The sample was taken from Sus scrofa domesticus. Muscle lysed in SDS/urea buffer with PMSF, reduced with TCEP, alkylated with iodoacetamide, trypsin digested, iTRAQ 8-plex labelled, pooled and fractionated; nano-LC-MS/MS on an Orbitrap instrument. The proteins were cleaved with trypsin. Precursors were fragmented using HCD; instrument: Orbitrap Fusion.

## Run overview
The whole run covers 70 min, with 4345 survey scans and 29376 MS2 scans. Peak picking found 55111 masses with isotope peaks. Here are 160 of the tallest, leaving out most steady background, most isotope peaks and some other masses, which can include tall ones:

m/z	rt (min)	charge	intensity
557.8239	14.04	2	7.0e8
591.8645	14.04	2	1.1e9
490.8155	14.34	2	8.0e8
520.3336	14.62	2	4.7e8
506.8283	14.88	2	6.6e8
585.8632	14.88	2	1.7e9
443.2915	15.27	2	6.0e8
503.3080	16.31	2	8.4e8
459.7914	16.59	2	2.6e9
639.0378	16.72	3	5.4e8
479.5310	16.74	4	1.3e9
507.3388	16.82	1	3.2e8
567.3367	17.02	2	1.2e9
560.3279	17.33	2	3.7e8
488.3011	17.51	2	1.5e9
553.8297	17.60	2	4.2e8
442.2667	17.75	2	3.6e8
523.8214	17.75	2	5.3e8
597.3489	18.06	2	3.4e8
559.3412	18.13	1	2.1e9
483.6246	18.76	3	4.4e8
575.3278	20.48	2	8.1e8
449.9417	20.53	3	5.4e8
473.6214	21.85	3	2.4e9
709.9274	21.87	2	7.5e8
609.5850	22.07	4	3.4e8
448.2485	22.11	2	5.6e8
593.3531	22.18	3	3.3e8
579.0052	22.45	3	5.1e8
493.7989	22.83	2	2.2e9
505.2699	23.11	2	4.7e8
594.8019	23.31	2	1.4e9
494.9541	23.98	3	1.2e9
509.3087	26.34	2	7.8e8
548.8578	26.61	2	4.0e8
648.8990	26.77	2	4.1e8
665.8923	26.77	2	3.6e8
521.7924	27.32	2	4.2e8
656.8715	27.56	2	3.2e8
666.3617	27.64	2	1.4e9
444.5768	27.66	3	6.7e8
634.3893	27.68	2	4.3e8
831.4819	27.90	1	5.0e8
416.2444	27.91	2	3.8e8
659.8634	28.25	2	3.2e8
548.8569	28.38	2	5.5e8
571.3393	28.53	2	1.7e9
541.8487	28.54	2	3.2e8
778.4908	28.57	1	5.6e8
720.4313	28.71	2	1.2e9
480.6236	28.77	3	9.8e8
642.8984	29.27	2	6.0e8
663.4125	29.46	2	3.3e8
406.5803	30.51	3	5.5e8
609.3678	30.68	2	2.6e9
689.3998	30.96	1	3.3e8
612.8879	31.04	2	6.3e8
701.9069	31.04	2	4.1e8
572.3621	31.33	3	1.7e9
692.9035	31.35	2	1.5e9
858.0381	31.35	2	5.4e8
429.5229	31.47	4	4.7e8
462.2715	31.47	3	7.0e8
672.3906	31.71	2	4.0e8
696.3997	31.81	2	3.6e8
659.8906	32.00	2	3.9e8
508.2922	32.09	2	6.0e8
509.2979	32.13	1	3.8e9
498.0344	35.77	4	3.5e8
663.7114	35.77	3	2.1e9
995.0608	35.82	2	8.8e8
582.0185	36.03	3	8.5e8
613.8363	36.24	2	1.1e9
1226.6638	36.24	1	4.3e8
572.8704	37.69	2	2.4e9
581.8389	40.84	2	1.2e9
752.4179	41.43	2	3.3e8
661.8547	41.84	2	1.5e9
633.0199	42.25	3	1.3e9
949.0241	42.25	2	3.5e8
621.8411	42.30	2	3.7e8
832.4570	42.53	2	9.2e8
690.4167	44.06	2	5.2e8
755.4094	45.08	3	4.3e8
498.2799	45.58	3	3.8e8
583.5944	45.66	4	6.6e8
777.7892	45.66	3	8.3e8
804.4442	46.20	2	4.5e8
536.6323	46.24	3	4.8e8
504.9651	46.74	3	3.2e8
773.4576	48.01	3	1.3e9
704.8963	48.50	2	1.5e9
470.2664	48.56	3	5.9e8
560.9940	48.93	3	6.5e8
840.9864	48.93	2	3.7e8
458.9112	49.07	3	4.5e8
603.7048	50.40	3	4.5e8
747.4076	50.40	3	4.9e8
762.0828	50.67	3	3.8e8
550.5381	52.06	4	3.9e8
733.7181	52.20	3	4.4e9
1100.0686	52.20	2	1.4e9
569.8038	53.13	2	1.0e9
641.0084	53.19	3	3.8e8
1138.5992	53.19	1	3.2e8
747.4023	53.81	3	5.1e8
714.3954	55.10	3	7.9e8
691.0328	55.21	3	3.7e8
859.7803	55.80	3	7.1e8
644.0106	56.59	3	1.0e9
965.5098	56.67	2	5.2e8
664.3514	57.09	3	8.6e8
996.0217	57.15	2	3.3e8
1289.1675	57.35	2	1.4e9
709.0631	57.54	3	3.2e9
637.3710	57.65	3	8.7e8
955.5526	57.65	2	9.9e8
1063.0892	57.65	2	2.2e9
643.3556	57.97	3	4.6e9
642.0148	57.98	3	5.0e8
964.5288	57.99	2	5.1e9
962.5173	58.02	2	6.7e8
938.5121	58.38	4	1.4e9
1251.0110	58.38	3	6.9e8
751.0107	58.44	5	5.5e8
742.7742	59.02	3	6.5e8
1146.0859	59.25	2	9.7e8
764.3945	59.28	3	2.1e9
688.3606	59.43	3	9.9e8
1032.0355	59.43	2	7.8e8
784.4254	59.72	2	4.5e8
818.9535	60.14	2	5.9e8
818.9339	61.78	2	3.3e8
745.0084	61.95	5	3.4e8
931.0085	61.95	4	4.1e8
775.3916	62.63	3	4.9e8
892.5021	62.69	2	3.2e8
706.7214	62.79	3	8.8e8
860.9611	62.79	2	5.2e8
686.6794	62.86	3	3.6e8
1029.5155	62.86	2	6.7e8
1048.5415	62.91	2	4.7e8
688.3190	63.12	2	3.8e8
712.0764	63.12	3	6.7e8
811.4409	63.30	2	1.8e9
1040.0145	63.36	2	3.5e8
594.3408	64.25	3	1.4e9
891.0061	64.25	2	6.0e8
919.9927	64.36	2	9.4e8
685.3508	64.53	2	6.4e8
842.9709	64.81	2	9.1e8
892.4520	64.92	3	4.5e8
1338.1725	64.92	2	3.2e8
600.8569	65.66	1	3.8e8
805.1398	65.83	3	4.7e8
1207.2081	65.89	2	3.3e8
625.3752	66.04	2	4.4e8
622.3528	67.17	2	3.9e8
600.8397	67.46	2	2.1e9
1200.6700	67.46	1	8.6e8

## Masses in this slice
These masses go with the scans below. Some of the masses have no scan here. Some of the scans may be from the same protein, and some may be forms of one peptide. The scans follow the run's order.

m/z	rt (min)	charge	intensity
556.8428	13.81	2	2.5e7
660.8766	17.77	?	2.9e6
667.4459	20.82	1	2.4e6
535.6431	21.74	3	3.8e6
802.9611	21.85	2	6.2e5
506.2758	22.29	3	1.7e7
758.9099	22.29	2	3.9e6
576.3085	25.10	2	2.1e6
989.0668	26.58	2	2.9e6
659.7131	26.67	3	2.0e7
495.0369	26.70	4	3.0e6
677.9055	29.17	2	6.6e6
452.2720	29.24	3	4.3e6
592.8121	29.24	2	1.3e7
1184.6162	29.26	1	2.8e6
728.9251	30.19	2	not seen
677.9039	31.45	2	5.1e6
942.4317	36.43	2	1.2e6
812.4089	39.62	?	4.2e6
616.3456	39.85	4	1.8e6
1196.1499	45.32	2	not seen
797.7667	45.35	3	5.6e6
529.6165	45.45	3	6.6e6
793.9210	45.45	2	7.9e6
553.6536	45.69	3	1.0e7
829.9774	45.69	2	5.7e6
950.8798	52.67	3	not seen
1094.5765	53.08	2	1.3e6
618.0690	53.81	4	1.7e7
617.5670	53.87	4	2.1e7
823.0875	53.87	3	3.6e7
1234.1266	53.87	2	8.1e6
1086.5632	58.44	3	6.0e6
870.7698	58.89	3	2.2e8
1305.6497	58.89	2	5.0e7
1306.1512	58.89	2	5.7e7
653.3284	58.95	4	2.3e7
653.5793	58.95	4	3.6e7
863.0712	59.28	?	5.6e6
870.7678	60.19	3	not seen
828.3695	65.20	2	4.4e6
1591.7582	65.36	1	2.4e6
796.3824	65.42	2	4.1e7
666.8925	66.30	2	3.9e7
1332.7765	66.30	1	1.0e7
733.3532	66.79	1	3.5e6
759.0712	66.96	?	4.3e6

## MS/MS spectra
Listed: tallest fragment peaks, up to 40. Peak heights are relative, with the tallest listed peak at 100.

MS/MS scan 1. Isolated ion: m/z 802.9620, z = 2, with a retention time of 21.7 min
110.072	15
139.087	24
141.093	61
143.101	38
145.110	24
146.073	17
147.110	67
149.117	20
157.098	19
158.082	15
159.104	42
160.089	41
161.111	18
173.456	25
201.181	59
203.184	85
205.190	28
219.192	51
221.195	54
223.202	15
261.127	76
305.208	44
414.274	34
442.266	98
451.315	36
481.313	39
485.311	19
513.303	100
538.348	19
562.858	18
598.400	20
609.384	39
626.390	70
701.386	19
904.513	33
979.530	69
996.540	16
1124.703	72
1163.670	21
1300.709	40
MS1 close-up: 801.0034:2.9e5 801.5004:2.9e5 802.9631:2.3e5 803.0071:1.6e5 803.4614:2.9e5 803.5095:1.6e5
Candidate peptides: {"[+304.2054]-HALPTGDASK[+304.2054]": "very high"}
Protein: Filamin C (FLNC, A0A8D0QL10)
Peak identities: 110.072 H immonium; 414.274 a1; 442.266 b1; 451.315 y1; 485.311 a2; 513.303 b2; 538.348 y2; 598.400 a3; 609.384 y3; 626.390 b3; 979.530 y7; 996.540 b7

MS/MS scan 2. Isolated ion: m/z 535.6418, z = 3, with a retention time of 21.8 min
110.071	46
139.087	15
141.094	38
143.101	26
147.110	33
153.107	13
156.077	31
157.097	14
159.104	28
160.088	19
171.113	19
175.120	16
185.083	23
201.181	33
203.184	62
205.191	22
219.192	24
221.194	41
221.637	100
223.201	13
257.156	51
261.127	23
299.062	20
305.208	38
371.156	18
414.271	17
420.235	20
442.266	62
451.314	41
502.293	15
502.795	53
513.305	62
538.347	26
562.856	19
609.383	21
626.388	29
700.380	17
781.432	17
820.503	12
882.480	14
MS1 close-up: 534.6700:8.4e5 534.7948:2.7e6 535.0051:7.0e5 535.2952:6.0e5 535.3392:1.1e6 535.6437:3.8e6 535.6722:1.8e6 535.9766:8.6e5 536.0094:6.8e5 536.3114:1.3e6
Same neutral mass as scan 1, at another charge and at about the same time. Recurring here: that scan's b1, b2, b3, y1, y2 and y3.
Candidate peptides: {"[+304.2054]-HALPTGDASK[+304.2054]": "very high"}
Protein: Filamin C (FLNC, A0A8D0QL10)
Peak identities: 110.071 H immonium; 221.637 b1(2+); 257.156 b2(2+); 305.208 intact tag; 371.156 PTGD internal; 414.271 a1; 442.266 b1; 451.314 y1; 513.305 b2; 538.347 y2; 609.383 y3; 626.388 b3; 781.432 y5; 882.480 y6

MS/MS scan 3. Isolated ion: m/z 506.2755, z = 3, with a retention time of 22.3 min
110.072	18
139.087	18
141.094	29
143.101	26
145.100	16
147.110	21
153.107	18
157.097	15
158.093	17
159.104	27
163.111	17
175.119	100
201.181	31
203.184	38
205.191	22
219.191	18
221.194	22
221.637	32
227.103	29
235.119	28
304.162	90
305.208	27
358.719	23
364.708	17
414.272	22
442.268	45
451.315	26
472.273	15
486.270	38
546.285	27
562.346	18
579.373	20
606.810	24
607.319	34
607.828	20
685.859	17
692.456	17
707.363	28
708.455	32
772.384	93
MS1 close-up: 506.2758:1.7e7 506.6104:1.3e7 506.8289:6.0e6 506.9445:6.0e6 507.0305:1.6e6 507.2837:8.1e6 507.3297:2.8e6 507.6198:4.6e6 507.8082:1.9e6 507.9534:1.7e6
Candidate peptides: {"[+304.2054]-HFRPELEER": "very high"}
Protein: NADH dehydrogenase [ubiquinone] flavoprotein 1, mitochondrial (NDUFV1, A0A8D1GLK1)
Peak identities: 110.072 H immonium; 158.093 y1-17; 175.119 y1; 221.637 b1(2+); 227.103 PE internal; 304.162 y2; 364.708 b3-17(2+); 414.272 a1; 442.268 b1; 486.270 b5(2+); 546.285 y4; 772.384 y6

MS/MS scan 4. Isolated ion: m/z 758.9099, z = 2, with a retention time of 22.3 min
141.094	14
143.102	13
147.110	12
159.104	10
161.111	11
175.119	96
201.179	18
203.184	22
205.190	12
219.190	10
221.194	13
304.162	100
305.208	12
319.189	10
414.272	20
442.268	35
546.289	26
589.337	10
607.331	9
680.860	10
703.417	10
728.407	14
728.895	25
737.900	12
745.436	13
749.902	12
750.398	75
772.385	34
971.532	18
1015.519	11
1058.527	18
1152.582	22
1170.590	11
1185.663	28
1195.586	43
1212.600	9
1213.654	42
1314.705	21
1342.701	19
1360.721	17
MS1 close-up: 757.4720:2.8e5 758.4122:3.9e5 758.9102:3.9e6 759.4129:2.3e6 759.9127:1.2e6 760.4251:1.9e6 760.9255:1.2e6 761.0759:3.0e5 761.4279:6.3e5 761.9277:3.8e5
Same neutral mass as scan 3, at another charge and at about the same time. Recurring here: scan 3's b1, y1, y2, y4 and y6.
Candidate peptides: {"[+304.2054]-HFRPELEER": "very high"}
Protein: NADH dehydrogenase [ubiquinone] flavoprotein 1, mitochondrial (NDUFV1, A0A8D1GLK1)
Peak identities: 175.119 y1; 304.162 y2; 414.272 a1; 442.268 b1; 546.289 y4; 589.337 b2; 607.331 b7(2+); 728.407 b3-17; 745.436 b3; 749.902 precursor-18(2+); 750.398 precursor-17(2+); 772.385 y6; 971.532 b5; 1058.527 y8-17; 1185.663 a7; 1213.654 b7; 1314.705 a8; 1342.701 b8

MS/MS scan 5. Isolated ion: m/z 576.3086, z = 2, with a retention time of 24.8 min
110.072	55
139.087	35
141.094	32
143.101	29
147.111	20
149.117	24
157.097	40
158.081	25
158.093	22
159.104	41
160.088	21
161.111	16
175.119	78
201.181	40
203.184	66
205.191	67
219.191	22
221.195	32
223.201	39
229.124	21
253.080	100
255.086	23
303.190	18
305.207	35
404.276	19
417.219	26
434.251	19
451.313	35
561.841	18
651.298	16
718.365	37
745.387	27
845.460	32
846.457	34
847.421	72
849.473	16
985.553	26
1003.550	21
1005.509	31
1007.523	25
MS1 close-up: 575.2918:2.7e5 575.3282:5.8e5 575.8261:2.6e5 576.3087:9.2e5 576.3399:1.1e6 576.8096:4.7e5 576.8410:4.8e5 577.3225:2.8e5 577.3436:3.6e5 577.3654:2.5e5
Candidate peptides: no reliable match

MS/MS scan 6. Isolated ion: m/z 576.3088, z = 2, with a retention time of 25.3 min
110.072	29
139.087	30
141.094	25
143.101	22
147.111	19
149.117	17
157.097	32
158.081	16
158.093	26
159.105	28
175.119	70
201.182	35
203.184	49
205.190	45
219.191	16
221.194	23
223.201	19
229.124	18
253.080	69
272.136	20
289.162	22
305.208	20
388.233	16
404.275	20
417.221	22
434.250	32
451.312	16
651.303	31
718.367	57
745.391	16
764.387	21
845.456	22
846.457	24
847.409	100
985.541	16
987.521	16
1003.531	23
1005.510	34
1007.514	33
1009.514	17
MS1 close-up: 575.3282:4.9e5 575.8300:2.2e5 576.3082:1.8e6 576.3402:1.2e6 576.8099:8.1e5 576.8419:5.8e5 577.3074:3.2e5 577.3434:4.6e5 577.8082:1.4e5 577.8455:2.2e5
Candidate peptides: {"[+304.2054]-EGC[+57.0215]LVGGR": "very high"}
Protein: NADH dehydrogenase [ubiquinone] flavoprotein 1, mitochondrial (NDUFV1, A0A8D1GLK1)
Peak identities: 158.093 y1-17; 175.119 y1; 272.136 y3-17; 289.162 y3; 388.233 y4; 434.250 b1; 651.303 b3; 718.367 y7; 764.387 b4; 845.456 b5-18

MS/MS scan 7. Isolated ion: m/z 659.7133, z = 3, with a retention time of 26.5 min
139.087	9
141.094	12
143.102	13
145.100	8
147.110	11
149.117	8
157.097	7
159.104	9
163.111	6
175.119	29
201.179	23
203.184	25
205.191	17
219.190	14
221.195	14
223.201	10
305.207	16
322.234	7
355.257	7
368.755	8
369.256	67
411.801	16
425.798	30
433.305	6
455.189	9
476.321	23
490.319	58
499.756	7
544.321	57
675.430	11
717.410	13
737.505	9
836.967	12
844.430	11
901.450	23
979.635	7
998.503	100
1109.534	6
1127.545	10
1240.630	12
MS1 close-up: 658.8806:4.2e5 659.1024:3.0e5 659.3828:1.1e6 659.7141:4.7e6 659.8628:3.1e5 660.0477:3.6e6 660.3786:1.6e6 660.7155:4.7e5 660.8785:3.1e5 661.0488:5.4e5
Candidate peptides: {"[+304.2054]-K[+304.2054]LEPGGGADAQAVR": "very high"}
Protein: Filamin C (FLNC, A0A8D0QL10)
Peak identities: 175.119 y1; 425.798 b2(2+); 455.189 PGGGAD internal; 490.319 b3(2+); 499.756 y11(2+); 544.321 y5; 717.410 b9(2+); 844.430 y9; 901.450 y10; 979.635 b3; 998.503 y11; 1109.534 y12-18; 1127.545 y12; 1240.630 y13

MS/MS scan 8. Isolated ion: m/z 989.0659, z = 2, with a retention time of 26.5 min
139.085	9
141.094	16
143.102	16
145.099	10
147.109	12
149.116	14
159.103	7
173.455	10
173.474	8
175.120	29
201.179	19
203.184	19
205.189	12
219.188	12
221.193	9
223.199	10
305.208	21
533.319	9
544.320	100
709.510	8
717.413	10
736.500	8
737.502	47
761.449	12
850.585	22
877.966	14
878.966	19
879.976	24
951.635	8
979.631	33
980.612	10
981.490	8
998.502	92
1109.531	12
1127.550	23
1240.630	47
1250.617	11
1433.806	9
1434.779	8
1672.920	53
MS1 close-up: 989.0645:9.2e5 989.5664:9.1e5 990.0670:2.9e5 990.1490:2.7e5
The same neutral mass as scan 7, at another charge and at about the same time. Recurring here: that scan's b3, b9(2+), y1, y5, y11, y12 and y13.
Candidate peptides: {"[+304.2054]-K[+304.2054]LEPGGGADAQAVR": "moderate"}
Protein: Filamin C (FLNC, A0A8D0QL10), if the peptide is right
Peak identities: 175.120 y1; 544.320 y5; 709.510 a1; 717.413 b9(2+); 737.502 b1; 850.585 b2; 951.635 a3; 979.631 b3; 981.490 y11-17; 998.502 y11; 1109.531 y12-18; 1127.550 y12; 1240.630 y13; 1433.806 b9

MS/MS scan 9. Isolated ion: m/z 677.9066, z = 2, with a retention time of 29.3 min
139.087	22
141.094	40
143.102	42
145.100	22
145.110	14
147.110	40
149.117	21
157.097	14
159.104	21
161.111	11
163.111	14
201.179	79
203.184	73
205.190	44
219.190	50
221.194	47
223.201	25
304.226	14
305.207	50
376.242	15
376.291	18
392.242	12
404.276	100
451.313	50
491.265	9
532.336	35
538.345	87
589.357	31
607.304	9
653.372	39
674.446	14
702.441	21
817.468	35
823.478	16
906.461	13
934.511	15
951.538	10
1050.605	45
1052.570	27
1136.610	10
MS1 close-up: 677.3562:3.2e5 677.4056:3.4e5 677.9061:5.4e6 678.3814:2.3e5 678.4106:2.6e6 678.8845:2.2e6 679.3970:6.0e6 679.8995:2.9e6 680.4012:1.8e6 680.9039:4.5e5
Candidate peptides: {"[+304.2054]-VQGLN[+0.9840]SK[+304.2054]": "very high"}
Protein: Filamin C (FLNC, A0A8D0QL10)
Peak identities: 404.276 b1; 451.313 y1; 532.336 b2; 538.345 y2; 589.357 b3; 653.372 y3; 674.446 a4; 702.441 b4; 817.468 b5; 823.478 y5; 934.511 y6-17; 951.538 y6

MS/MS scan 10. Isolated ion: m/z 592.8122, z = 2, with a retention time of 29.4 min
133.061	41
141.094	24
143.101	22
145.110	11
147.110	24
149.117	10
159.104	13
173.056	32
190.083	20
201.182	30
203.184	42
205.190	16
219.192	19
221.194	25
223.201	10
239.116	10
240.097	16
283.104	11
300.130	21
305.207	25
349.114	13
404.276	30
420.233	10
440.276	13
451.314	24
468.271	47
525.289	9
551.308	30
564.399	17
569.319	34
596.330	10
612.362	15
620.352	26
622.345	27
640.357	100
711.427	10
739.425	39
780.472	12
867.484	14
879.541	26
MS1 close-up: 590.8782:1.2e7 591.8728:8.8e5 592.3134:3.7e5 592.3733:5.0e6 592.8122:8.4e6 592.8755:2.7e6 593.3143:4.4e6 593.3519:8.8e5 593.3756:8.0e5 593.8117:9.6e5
Candidate peptides: {"[+304.2054]-YTAVQQGN": "very high"}
Protein: Filamin C (FLNC, A0A8D0QL10)
Peak identities: 133.061 y1; 173.056 y2-17; 190.083 y2; 300.130 y3-18; 440.276 a1; 468.271 b1; 551.308 b2-18; 569.319 b2; 612.362 a3; 622.345 b3-18; 640.357 b3; 711.427 a4; 739.425 b4; 867.484 b5

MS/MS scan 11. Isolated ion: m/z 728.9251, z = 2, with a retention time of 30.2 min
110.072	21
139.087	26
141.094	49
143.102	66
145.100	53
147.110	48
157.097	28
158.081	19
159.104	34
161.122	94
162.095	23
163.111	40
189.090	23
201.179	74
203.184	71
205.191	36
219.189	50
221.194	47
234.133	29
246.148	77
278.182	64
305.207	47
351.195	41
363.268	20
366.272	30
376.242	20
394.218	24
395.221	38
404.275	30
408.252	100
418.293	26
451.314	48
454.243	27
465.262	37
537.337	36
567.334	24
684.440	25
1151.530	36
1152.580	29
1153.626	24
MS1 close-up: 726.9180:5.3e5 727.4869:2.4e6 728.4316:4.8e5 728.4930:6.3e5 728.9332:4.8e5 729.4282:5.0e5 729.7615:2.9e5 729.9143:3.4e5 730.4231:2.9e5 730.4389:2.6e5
Candidate peptides: {"[+304.2054]-VYGPGVEK[+304.2054]": "low"}
Protein: Filamin C (FLNC, A0A8D0QL10), if the peptide is right
Peak identities: 404.275 b1; 408.252 y5-18(2+); 451.314 y1; 567.334 b2

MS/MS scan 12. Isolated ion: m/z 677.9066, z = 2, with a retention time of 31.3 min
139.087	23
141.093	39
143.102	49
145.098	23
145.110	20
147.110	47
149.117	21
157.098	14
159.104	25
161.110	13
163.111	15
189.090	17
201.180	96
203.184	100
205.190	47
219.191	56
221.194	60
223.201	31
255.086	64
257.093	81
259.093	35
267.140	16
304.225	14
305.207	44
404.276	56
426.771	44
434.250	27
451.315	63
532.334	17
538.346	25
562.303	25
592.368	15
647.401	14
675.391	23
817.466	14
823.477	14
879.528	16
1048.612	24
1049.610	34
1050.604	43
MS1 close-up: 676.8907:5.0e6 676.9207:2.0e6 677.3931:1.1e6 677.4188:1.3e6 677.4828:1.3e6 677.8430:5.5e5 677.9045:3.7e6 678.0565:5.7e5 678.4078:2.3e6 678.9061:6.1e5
Same precursor as scan 9, but 2 min later. Shared peaks include scan 9's b1, b2, b5, y1, y2 and y5.
Candidate peptides: {"[+304.2054]-VQGLN[+0.9840]SK[+304.2054]": "low"}
Protein: Filamin C (FLNC, A0A8D0QL10), if the peptide is right
Peak identities: 404.276 b1; 451.315 y1; 532.334 b2; 538.346 y2; 817.466 b5; 823.477 y5

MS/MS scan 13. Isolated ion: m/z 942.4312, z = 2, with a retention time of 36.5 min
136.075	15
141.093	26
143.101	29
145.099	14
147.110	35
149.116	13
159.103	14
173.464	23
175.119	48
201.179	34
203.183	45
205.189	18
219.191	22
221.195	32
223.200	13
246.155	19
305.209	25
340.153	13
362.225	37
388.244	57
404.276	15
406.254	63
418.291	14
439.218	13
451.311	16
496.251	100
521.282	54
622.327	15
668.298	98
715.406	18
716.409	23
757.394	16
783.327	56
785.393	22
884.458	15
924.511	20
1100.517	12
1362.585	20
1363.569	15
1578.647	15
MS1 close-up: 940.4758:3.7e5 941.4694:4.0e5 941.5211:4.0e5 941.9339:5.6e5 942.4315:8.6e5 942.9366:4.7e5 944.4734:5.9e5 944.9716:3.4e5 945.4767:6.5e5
Candidate peptides: {"[+304.2054]-TDTYVTDN[+0.9840]GDGTYR with an M+1 precursor": "high"}
Protein: Filamin C (FLNC, A0A8D0QL10)
Peak identities: 136.075 Y immonium; 175.119 y1; 305.209 intact tag; 406.254 b1; 496.251 y4; 521.282 b2; 622.327 b3; 668.298 y6; 783.327 y7; 785.393 b4; 884.458 b5; 1362.585 y12

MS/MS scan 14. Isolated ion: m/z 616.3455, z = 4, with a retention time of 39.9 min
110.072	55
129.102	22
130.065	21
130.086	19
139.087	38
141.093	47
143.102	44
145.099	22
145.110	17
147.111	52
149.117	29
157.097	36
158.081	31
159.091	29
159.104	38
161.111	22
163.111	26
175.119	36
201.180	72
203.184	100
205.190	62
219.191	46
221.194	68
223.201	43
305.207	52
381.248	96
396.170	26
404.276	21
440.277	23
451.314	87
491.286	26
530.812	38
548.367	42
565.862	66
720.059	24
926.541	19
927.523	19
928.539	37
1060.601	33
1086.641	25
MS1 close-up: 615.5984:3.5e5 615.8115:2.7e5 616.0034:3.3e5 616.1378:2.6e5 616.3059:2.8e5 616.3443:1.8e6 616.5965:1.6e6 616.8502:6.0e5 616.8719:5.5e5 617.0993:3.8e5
Candidate peptides: {"[+304.2054]-WSFMNK[+304.2054]PSDGRPK[+304.2054]": "high"}
Protein: NADH dehydrogenase [ubiquinone] flavoprotein 1, mitochondrial (NDUFV1, A0A8D1GLK1)
Peak identities: 159.091 W immonium; 381.248 y4(2+); 451.314 y1; 491.286 b1; 530.812 y7(2+); 548.367 y2; 1060.601 y7

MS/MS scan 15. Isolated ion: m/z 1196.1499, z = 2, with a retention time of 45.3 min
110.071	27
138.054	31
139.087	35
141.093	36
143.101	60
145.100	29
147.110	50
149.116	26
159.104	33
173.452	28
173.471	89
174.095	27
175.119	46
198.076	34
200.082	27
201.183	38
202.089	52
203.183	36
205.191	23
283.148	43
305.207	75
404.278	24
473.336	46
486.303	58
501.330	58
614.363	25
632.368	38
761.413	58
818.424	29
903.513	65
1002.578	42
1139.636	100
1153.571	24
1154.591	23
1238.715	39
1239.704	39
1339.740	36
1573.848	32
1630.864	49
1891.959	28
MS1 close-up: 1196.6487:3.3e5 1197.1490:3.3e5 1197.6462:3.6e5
Candidate peptides: {"[+304.2054]-PVMEGPHTVHVAFAGAPITR": "very high"}
Protein: Filamin C (FLNC, A0A8D0QL10)
Peak identities: 110.071 H immonium; 175.119 y1; 473.336 a2; 486.303 y4; 501.330 b2; 614.363 y6; 632.368 b3; 761.413 b4; 818.424 b5; 903.513 y9; 1002.578 y10; 1139.636 y11; 1238.715 y12; 1339.740 y13; 1573.848 y15; 1630.864 y16

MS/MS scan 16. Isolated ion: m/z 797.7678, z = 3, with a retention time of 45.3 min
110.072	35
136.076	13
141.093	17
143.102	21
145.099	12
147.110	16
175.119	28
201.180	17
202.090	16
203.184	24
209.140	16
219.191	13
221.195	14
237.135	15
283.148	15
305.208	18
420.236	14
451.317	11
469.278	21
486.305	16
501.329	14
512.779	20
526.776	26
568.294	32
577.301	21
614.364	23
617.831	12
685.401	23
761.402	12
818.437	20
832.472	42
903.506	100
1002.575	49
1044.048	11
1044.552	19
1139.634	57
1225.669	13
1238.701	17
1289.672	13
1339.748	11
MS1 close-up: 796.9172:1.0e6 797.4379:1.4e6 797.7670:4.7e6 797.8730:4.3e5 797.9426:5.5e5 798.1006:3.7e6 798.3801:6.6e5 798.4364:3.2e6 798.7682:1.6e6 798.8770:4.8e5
Same neutral mass as scan 15, in a different charge state and at about the same time. Shared peaks include scan 15's y1, y4, y6, y9, y10, y11, y12 and y13.
Candidate peptides: {"[+304.2054]-PVMEGPHTVHVAFAGAPITR": "very high"}
Protein: Filamin C (FLNC, A0A8D0QL10)
Peak identities: 110.072 H immonium; 175.119 y1; 209.140 VH-28 internal; 237.135 VH internal; 469.278 y4-17; 486.305 y4; 501.329 b2; 526.776 b7(2+); 568.294 b8-18(2+); 577.301 b8(2+); 614.364 y6; 617.831 b9-18(2+); 685.401 y7; 818.437 b5; 832.472 y8; 903.506 y9; 1002.575 y10; 1139.634 y11; 1238.701 y12; 1339.748 y13

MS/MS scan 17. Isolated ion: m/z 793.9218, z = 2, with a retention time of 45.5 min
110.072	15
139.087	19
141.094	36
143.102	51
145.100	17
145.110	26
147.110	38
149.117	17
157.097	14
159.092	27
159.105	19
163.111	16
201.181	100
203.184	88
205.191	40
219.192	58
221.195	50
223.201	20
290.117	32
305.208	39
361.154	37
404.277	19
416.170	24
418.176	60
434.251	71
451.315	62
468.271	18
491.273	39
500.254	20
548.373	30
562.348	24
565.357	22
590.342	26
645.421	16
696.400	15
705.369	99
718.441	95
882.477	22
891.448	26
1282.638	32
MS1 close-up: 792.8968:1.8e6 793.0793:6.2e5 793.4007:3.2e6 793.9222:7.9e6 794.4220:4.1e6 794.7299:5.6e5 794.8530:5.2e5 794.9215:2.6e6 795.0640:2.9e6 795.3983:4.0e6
Candidate peptides: {"[+304.2054]-EGVDWMNK[+304.2054]": "very high"}
Protein: NADH dehydrogenase [ubiquinone] flavoprotein 1, mitochondrial (NDUFV1, A0A8D1GLK1)
Peak identities: 159.092 W immonium; 434.251 b1; 451.315 y1; 491.273 b2; 562.348 a3; 565.357 y2; 590.342 b3; 696.400 y3; 705.369 b4; 882.477 y4; 891.448 b5

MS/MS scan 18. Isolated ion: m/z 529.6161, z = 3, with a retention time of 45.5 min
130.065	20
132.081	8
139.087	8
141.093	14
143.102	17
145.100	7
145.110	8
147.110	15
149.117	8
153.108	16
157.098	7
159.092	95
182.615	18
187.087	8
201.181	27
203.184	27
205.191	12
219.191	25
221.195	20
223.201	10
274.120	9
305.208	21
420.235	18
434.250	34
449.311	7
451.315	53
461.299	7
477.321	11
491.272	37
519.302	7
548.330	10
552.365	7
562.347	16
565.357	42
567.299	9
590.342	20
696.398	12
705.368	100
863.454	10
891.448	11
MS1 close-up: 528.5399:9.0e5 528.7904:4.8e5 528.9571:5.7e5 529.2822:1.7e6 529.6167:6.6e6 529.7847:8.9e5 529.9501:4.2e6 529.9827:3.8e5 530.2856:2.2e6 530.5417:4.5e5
The same neutral mass as scan 17, in a different charge state and at about the same time. Recurring here: that scan's b1, b2, b3, b4, b5, y1, y2 and y3.
Candidate peptides: {"[+304.2054]-EGVDWMNK[+304.2054]": "very high"}
Protein: NADH dehydrogenase [ubiquinone] flavoprotein 1, mitochondrial (NDUFV1, A0A8D1GLK1)
Peak identities: 157.098 GV internal; 159.092 W immonium; 305.208 intact tag; 434.250 b1; 451.315 y1; 491.272 b2; 548.330 y2-17; 562.347 a3; 565.357 y2; 590.342 b3; 696.398 y3; 705.368 b4; 863.454 a5; 891.448 b5

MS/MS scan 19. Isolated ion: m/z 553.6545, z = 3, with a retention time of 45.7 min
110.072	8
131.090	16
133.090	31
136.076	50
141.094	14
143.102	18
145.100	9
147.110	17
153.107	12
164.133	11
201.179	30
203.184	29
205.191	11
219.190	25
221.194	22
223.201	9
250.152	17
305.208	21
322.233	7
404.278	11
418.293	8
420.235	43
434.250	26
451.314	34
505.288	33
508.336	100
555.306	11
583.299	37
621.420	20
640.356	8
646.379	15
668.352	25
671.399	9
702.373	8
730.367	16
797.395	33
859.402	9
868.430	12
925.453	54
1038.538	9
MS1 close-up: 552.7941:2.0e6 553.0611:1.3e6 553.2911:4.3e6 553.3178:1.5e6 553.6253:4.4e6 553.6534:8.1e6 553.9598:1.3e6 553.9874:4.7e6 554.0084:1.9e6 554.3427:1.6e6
Candidate peptides: {"[+304.2054]-EAYEAGLIGK[+304.2054]": "very high"}
Protein: NADH dehydrogenase [ubiquinone] flavoprotein 1, mitochondrial (NDUFV1, A0A8D1GLK1)
Peak identities: 136.076 Y immonium; 434.250 b1; 451.314 y1; 505.288 b2; 508.336 y2; 621.420 y3; 640.356 a3; 668.352 b3; 797.395 b4; 868.430 b5; 925.453 b6; 1038.538 b7

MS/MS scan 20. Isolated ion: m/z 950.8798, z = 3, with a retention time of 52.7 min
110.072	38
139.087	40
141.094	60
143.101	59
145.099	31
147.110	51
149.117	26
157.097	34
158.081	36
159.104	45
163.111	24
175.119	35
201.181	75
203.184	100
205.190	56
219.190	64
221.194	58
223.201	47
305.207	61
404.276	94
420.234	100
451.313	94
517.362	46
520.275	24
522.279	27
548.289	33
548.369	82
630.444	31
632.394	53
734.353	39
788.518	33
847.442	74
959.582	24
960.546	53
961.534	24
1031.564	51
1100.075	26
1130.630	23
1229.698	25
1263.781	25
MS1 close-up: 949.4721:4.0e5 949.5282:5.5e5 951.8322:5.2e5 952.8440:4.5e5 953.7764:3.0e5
Candidate peptides: {"[+304.2054]-DAGEGLLAVQITDPEGK[+304.2054]PK[+304.2054]": "very high"}
Protein: a variant or close relative of Filamin C (FLNC, A0A8D0QL10)
Peak identities: 420.234 b1; 451.313 y1; 548.289 b3; 548.369 y2; 632.394 y6(2+); 734.353 b5; 847.442 b6; 1031.564 b8; 1130.630 b9; 1263.781 y6

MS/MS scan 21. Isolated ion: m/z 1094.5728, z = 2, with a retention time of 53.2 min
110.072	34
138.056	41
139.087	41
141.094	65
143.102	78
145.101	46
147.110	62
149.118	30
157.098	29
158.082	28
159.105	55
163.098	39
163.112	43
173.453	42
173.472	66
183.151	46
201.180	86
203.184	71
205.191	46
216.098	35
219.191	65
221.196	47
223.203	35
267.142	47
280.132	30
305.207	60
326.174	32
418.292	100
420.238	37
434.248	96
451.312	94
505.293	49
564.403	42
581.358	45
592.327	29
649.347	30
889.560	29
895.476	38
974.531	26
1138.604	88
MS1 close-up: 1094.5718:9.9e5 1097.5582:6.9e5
Candidate peptides: {"[+304.2054]-LYAQDADGC[+57.0215]PIDIK[+304.2054] with an M+1 precursor": "moderate"}
Protein: Filamin C (FLNC, A0A8D0QL10), if the peptide is right
Peak identities: 418.292 b1; 451.312 y1; 564.403 y2; 581.358 b2; 889.560 y5; 895.476 b5

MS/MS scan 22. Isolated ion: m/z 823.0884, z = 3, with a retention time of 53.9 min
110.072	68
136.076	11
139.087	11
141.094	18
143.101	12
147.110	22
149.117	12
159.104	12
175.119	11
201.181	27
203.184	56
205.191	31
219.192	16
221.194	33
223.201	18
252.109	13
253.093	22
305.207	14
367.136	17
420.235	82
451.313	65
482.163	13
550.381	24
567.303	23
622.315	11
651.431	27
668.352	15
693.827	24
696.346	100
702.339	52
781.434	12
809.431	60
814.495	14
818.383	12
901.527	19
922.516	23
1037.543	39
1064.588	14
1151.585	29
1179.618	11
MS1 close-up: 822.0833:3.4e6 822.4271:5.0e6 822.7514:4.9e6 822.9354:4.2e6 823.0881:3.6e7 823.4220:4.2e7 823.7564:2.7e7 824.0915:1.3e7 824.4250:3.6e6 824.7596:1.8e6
Candidate peptides: {"[+304.2054]-DFEIIDNHDYSYTVK[+304.2054]": "very high"}
Protein: Filamin C (FLNC, A0A8D0QL10)
Peak identities: 110.072 H immonium; 136.076 Y immonium; 252.109 NH internal; 253.093 HD internal; 367.136 DNH internal; 420.235 b1; 451.313 y1; 482.163 DNHD internal; 550.381 y2; 567.303 b2; 651.431 y3; 668.352 a3; 693.827 b9-17(2+); 696.346 b3; 702.339 b9(2+); 781.434 a4; 809.431 b4; 814.495 y4; 818.383 b11-18(2+); 901.527 y5; 922.516 b5; 1037.543 b6; 1064.588 y6; 1151.585 b7; 1179.618 y7

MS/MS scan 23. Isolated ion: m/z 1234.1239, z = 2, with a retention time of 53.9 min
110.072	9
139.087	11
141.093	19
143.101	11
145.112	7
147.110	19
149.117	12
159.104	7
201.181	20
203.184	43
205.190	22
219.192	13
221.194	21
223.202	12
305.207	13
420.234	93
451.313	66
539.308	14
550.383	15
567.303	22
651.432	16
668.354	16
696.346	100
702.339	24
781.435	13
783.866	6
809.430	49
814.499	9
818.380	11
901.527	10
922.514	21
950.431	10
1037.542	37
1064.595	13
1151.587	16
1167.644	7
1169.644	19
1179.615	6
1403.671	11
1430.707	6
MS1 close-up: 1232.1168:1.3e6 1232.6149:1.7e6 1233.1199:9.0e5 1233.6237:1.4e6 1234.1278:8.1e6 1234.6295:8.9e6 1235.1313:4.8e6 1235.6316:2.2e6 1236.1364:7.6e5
The same neutral mass as scan 22, in a different charge state and at about the same time. Shared peaks include scan 22's b9(2+), y1, y2, y3, y4, y5, y6 and y7.
Candidate peptides: {"[+304.2054]-DFEIIDNHDYSYTVK[+304.2054]": "very high"}
Protein: Filamin C (FLNC, A0A8D0QL10)
Peak identities: 110.072 H immonium; 420.234 b1; 451.313 y1; 539.308 a2; 550.383 y2; 567.303 b2; 651.432 y3; 668.354 a3; 696.346 b3; 702.339 b9(2+); 781.435 a4; 783.866 b10(2+); 809.430 b4; 814.499 y4; 818.380 b11-18(2+); 901.527 y5; 922.514 b5; 950.431 b13-18(2+); 1037.542 b6; 1064.595 y6; 1151.587 b7; 1179.615 y7; 1403.671 b9; 1430.707 y9

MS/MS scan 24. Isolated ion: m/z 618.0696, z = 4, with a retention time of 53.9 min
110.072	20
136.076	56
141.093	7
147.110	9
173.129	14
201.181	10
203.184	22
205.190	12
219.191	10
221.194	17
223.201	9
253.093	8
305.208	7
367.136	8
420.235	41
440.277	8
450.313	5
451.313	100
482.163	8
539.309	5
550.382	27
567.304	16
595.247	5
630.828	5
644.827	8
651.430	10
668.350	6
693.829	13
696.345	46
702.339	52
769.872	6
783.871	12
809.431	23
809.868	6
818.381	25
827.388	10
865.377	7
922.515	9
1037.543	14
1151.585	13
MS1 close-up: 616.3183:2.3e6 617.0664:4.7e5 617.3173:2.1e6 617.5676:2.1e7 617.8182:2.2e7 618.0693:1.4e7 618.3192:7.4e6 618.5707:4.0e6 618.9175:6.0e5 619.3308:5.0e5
Candidate peptides: {"[+304.2054]-DFEIIDNHDYSYTVK[+304.2054] with an M+2 precursor": "very high"}
Protein: Filamin C (FLNC, A0A8D0QL10)
Peak identities: 110.072 H immonium; 136.076 Y immonium; 253.093 HD internal; 367.136 DNH internal; 420.235 b1; 451.313 y1; 482.163 DNHD internal; 539.309 a2; 550.382 y2; 567.304 b2; 644.827 b8(2+); 651.430 y3; 668.350 a3; 693.829 b9-17(2+); 696.345 b3; 702.339 b9(2+); 783.871 b10(2+); 809.431 b4; 818.381 b11-18(2+); 827.388 b11(2+); 922.515 b5; 1037.543 b6; 1151.585 b7

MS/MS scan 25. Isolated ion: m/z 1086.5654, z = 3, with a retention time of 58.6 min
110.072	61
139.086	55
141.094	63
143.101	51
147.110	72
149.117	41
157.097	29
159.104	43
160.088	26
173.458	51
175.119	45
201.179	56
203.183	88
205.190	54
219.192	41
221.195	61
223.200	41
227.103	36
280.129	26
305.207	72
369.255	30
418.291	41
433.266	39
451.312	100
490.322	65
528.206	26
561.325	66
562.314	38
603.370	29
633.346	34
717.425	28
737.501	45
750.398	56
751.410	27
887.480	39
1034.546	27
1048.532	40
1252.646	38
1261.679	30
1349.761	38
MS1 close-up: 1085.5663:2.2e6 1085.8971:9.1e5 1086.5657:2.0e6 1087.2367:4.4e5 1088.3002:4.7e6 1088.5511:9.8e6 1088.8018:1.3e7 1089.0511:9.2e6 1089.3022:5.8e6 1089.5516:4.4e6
Candidate peptides: {"[+304.2054]-QQPTQFINPETPGYVGFANLPNQVHR with an M+1 precursor": "high"}
Protein: Septin-2 (SEPTIN2, A0A287BJ05)
Peak identities: 110.072 H immonium; 175.119 y1; 433.266 b1; 561.325 b2; 750.398 y6; 887.480 b5; 1034.546 b6; 1252.646 y11; 1261.679 b8

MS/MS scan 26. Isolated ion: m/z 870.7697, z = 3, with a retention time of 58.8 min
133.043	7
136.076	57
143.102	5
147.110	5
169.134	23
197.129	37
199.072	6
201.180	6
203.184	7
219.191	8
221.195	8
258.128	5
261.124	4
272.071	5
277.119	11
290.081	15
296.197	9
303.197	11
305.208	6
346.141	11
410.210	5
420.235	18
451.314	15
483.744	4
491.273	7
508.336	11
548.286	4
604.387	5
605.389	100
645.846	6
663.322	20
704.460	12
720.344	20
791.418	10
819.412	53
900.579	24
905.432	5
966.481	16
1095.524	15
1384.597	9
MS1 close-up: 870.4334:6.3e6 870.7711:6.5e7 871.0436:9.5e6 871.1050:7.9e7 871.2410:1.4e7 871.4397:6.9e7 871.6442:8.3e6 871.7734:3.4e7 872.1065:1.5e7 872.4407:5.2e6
Candidate peptides: {"[+304.2054]-DAGDGVFEC[+57.0215]EYYPVVPGK[+304.2054]": "very high"}
Protein: Filamin C (FLNC, A0A8D0QL10)
Peak identities: 133.043 C(cam) immonium; 136.076 Y immonium; 169.134 PV-28 internal; 197.129 PV internal; 261.124 YP internal; 272.071 EC[+57.0215]-18 internal; 277.119 FE internal; 290.081 EC[+57.0215] internal; 296.197 PVV internal; 303.197 y3(2+); 420.235 b1; 451.314 y1; 491.273 b2; 508.336 y2; 605.389 y3; 663.322 b4; 704.460 y4; 720.344 b5; 791.418 a6; 819.412 b6; 900.579 y6; 966.481 b7; 1095.524 b8; 1384.597 b10

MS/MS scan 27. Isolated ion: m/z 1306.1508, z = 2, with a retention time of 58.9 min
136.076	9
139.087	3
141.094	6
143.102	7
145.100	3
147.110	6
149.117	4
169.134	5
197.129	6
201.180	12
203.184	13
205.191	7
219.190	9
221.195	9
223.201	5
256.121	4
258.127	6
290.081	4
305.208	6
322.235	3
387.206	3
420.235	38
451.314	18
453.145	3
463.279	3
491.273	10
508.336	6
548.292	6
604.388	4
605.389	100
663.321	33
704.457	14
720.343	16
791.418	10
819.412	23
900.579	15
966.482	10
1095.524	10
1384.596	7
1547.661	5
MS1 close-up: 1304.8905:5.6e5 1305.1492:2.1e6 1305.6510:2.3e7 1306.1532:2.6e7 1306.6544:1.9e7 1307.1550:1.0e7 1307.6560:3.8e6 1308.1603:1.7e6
Candidate peptides: {"[+304.2054]-DAGDGVFEC[+57.0215]EYYPVVPGK[+304.2054] with an M+1 precursor": "very high"}
Protein: Filamin C (FLNC, A0A8D0QL10)
Peak identities: 136.076 Y immonium; 169.134 PV-28 internal; 197.129 PV internal; 290.081 EC[+57.0215] internal; 420.235 b1; 451.314 y1; 453.145 C[+57.0215]EY internal; 463.279 a2; 491.273 b2; 508.336 y2; 548.292 b3; 605.389 y3; 663.321 b4; 704.457 y4; 720.343 b5; 791.418 a6; 819.412 b6; 900.579 y6; 966.482 b7; 1095.524 b8; 1384.596 b10; 1547.661 b11

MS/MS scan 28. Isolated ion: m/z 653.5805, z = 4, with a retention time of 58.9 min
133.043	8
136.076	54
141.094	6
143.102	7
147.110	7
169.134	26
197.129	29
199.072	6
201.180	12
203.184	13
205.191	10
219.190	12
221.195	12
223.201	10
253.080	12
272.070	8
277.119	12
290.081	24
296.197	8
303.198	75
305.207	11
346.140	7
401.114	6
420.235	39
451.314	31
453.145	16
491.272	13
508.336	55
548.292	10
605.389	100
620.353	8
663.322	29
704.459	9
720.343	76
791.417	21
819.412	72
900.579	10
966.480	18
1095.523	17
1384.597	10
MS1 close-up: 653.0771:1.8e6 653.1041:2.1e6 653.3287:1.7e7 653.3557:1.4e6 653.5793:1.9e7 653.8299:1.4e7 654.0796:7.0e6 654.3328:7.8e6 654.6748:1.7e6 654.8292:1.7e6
Candidate peptides: {"[+304.2054]-DAGDGVFEC[+57.0215]EYYPVVPGK[+304.2054] with an M+1 precursor": "very high"}
Protein: Filamin C (FLNC, A0A8D0QL10)
Peak identities: 133.043 C(cam) immonium; 136.076 Y immonium; 169.134 PV-28 internal; 197.129 PV internal; 272.070 EC[+57.0215]-18 internal; 277.119 FE internal; 290.081 EC[+57.0215] internal; 296.197 PVV internal; 303.198 y3(2+); 420.235 b1; 451.314 y1; 453.145 C[+57.0215]EY internal; 491.272 b2; 508.336 y2; 548.292 b3; 605.389 y3; 663.322 b4; 704.459 y4; 720.343 b5; 791.417 a6; 819.412 b6; 900.579 y6; 966.480 b7; 1095.523 b8; 1384.597 b10

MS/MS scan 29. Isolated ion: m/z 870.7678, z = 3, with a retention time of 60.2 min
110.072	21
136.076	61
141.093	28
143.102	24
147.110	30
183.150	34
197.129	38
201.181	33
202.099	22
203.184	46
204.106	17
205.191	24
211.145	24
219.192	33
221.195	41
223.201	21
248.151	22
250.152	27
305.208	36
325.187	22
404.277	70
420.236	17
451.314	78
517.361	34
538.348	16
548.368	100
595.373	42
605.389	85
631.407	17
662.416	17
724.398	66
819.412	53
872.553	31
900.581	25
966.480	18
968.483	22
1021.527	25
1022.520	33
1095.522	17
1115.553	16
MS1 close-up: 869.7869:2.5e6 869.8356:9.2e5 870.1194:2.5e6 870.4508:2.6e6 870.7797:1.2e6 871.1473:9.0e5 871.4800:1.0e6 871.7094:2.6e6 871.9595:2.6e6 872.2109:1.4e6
Same precursor as scan 26. Recurring here: scan 26's b1, b6, b7, b8, y1, y3 and y6.
Candidate peptides: {"[+304.2054]-DAGDGVFEC[+57.0215]EYYPVVPGK[+304.2054]": "high"}
Protein: Filamin C (FLNC, A0A8D0QL10)
Peak identities: 136.076 Y immonium; 420.236 b1; 451.314 y1; 605.389 y3; 819.412 b6; 900.581 y6; 966.480 b7; 1095.522 b8

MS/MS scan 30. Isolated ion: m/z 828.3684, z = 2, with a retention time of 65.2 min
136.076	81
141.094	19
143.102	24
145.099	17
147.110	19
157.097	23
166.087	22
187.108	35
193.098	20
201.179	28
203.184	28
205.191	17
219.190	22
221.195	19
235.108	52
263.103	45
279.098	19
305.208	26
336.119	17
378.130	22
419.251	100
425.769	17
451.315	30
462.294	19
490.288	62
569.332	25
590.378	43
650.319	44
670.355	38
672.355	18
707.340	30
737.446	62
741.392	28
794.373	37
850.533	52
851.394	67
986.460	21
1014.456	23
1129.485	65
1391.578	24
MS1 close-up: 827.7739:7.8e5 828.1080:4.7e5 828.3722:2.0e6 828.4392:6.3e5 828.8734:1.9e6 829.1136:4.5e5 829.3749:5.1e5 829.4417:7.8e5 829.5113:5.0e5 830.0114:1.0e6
Candidate peptides: {"[+304.2054]-NAC[+57.0215]GSGYDFDVF": "very high"}
Protein: NADH dehydrogenase [ubiquinone] flavoprotein 1, mitochondrial (NDUFV1, A0A8D1GLK1)
Peak identities: 136.076 Y immonium; 166.087 y1; 235.108 DF-28 internal; 263.103 DF internal; 279.098 YD internal; 336.119 GYD internal; 378.130 DFD internal; 419.251 b1; 462.294 a2; 490.288 b2; 650.319 b3; 707.340 b4; 794.373 b5; 851.394 b6; 986.460 a7; 1014.456 b7; 1129.485 b8; 1391.578 b10

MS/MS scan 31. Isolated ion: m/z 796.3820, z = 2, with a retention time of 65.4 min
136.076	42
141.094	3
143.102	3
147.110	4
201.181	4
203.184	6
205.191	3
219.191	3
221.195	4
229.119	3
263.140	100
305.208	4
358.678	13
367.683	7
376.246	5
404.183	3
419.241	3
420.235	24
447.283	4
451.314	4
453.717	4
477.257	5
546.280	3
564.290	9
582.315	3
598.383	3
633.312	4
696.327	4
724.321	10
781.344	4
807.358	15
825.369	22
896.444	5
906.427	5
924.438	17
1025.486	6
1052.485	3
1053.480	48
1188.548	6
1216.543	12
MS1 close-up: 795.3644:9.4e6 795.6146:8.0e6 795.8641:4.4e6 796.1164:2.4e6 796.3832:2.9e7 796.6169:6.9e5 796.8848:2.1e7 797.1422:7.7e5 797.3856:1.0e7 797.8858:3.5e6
Candidate peptides: {"[+304.2054]-DGSC[+57.0215]TVEYIPF": "very high"}
Protein: Filamin C (FLNC, A0A8D0QL10)
Peak identities: 136.076 Y immonium; 229.119 VE internal; 263.140 y2; 420.235 b1; 477.257 b2; 546.280 b3-18; 564.290 b3; 696.327 a4; 724.321 b4; 807.358 b5-18; 825.369 b5; 896.444 a6; 906.427 b6-18; 924.438 b6; 1025.486 a7; 1053.480 b7; 1188.548 a8; 1216.543 b8

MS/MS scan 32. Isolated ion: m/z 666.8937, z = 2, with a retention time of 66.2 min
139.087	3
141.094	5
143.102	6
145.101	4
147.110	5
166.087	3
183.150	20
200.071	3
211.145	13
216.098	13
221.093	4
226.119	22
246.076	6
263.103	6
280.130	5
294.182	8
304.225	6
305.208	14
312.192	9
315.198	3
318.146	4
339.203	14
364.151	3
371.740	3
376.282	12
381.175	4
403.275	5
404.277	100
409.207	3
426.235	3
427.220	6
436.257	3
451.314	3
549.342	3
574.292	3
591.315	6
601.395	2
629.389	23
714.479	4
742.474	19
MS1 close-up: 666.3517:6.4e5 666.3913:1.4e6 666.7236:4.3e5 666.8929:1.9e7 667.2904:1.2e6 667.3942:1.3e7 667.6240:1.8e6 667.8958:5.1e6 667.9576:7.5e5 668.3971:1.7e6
Candidate peptides: {"[+304.2054]-VPQLPITNF": "very high"}
Protein: Filamin C (FLNC, A0A8D0QL10)
Peak identities: 166.087 y1; 183.150 LP-28 internal; 211.145 LP internal; 216.098 TN internal; 226.119 PQ internal; 263.103 y2-17; 280.130 y2; 294.182 PIT-18 internal; 312.192 PIT internal; 339.203 PQL internal; 364.151 y3-17; 376.282 a1; 381.175 y3; 404.277 b1; 426.235 PITN internal; 436.257 PQLP internal; 574.292 y5-17; 591.315 y5; 601.395 a3; 629.389 b3; 714.479 a4; 742.474 b4

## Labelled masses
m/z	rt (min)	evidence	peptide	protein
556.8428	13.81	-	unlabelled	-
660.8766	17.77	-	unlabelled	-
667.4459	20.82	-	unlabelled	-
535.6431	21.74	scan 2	[+304.2054]-HALPTGDASK[+304.2054]	FLNC
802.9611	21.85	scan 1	[+304.2054]-HALPTGDASK[+304.2054]	FLNC
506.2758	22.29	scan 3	[+304.2054]-HFRPELEER	NDUFV1
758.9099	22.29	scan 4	[+304.2054]-HFRPELEER	NDUFV1
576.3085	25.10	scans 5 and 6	[+304.2054]-EGC[+57.0215]LVGGR	NDUFV1
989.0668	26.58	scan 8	[+304.2054]-K[+304.2054]LEPGGGADAQAVR (uncertain)	FLNC, if the peptide is right
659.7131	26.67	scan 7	[+304.2054]-K[+304.2054]LEPGGGADAQAVR	FLNC
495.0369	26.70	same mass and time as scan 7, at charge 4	[+304.2054]-K[+304.2054]LEPGGGADAQAVR	FLNC
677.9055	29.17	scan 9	[+304.2054]-VQGLN[+0.9840]SK[+304.2054]	FLNC
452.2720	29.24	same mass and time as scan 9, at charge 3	[+304.2054]-VQGLN[+0.9840]SK[+304.2054]	FLNC
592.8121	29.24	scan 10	[+304.2054]-YTAVQQGN	FLNC
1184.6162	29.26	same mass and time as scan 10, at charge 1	[+304.2054]-YTAVQQGN	FLNC
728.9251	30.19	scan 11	[+304.2054]-VYGPGVEK[+304.2054] (only a guess)	FLNC, if the peptide is right
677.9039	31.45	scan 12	[+304.2054]-VQGLN[+0.9840]SK[+304.2054] (uncertain)	FLNC, if the peptide is right
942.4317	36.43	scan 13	[+304.2054]-TDTYVTDN[+0.9840]GDGTYR with an M+1 precursor	FLNC
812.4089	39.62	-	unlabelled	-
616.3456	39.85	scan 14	[+304.2054]-WSFMNK[+304.2054]PSDGRPK[+304.2054]	NDUFV1
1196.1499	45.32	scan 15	[+304.2054]-PVMEGPHTVHVAFAGAPITR	FLNC
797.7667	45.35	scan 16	[+304.2054]-PVMEGPHTVHVAFAGAPITR	FLNC
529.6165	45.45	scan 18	[+304.2054]-EGVDWMNK[+304.2054]	NDUFV1
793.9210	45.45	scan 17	[+304.2054]-EGVDWMNK[+304.2054]	NDUFV1
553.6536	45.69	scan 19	[+304.2054]-EAYEAGLIGK[+304.2054]	NDUFV1
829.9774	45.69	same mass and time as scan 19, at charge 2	[+304.2054]-EAYEAGLIGK[+304.2054]	NDUFV1
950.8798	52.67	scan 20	[+304.2054]-DAGEGLLAVQITDPEGK[+304.2054]PK[+304.2054]	a variant or close relative of FLNC
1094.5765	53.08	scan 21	[+304.2054]-LYAQDADGC[+57.0215]PIDIK[+304.2054] with an M+1 precursor (uncertain)	FLNC, if the peptide is right
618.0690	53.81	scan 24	[+304.2054]-DFEIIDNHDYSYTVK[+304.2054] with an M+2 precursor	FLNC
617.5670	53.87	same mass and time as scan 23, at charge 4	[+304.2054]-DFEIIDNHDYSYTVK[+304.2054]	FLNC
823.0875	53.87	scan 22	[+304.2054]-DFEIIDNHDYSYTVK[+304.2054]	FLNC
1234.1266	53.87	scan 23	[+304.2054]-DFEIIDNHDYSYTVK[+304.2054]	FLNC
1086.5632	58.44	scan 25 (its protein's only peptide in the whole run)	[+304.2054]-QQPTQFINPETPGYVGFANLPNQVHR with an M+1 precursor	SEPTIN2 (rests on one peptide)
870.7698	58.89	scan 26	[+304.2054]-DAGDGVFEC[+57.0215]EYYPVVPGK[+304.2054]	FLNC
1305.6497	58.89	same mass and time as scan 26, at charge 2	[+304.2054]-DAGDGVFEC[+57.0215]EYYPVVPGK[+304.2054]	FLNC
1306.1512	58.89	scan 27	[+304.2054]-DAGDGVFEC[+57.0215]EYYPVVPGK[+304.2054] with an M+1 precursor	FLNC
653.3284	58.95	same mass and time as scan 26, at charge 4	[+304.2054]-DAGDGVFEC[+57.0215]EYYPVVPGK[+304.2054]	FLNC
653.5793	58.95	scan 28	[+304.2054]-DAGDGVFEC[+57.0215]EYYPVVPGK[+304.2054] with an M+1 precursor	FLNC
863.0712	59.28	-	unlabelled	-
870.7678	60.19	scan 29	[+304.2054]-DAGDGVFEC[+57.0215]EYYPVVPGK[+304.2054]	FLNC
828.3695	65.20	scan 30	[+304.2054]-NAC[+57.0215]GSGYDFDVF	NDUFV1
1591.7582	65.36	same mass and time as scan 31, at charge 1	[+304.2054]-DGSC[+57.0215]TVEYIPF	FLNC
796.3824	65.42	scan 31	[+304.2054]-DGSC[+57.0215]TVEYIPF	FLNC
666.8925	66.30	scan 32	[+304.2054]-VPQLPITNF	FLNC
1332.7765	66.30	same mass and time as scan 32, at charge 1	[+304.2054]-VPQLPITNF	FLNC
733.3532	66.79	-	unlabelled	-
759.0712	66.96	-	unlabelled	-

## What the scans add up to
- Scans 1, 2, 7, 9, 10, 13, 15, 16, 20, 22, 23, 24, 26, 27, 28, 29, 31 and 32: 11 peptides of Filamin C (FLNC, A0A8D0QL10) or of its close relatives. Scans 8, 11, 12 and 21 may belong here too.
- Scans 3, 4, 6, 14, 17, 18, 19 and 30: 6 peptides of NADH dehydrogenase [ubiquinone] flavoprotein 1, mitochondrial (NDUFV1, A0A8D1GLK1). These scans cover residues 99-111, 140-147, 175-196, 387-394 and 441-449 of its 464 residues.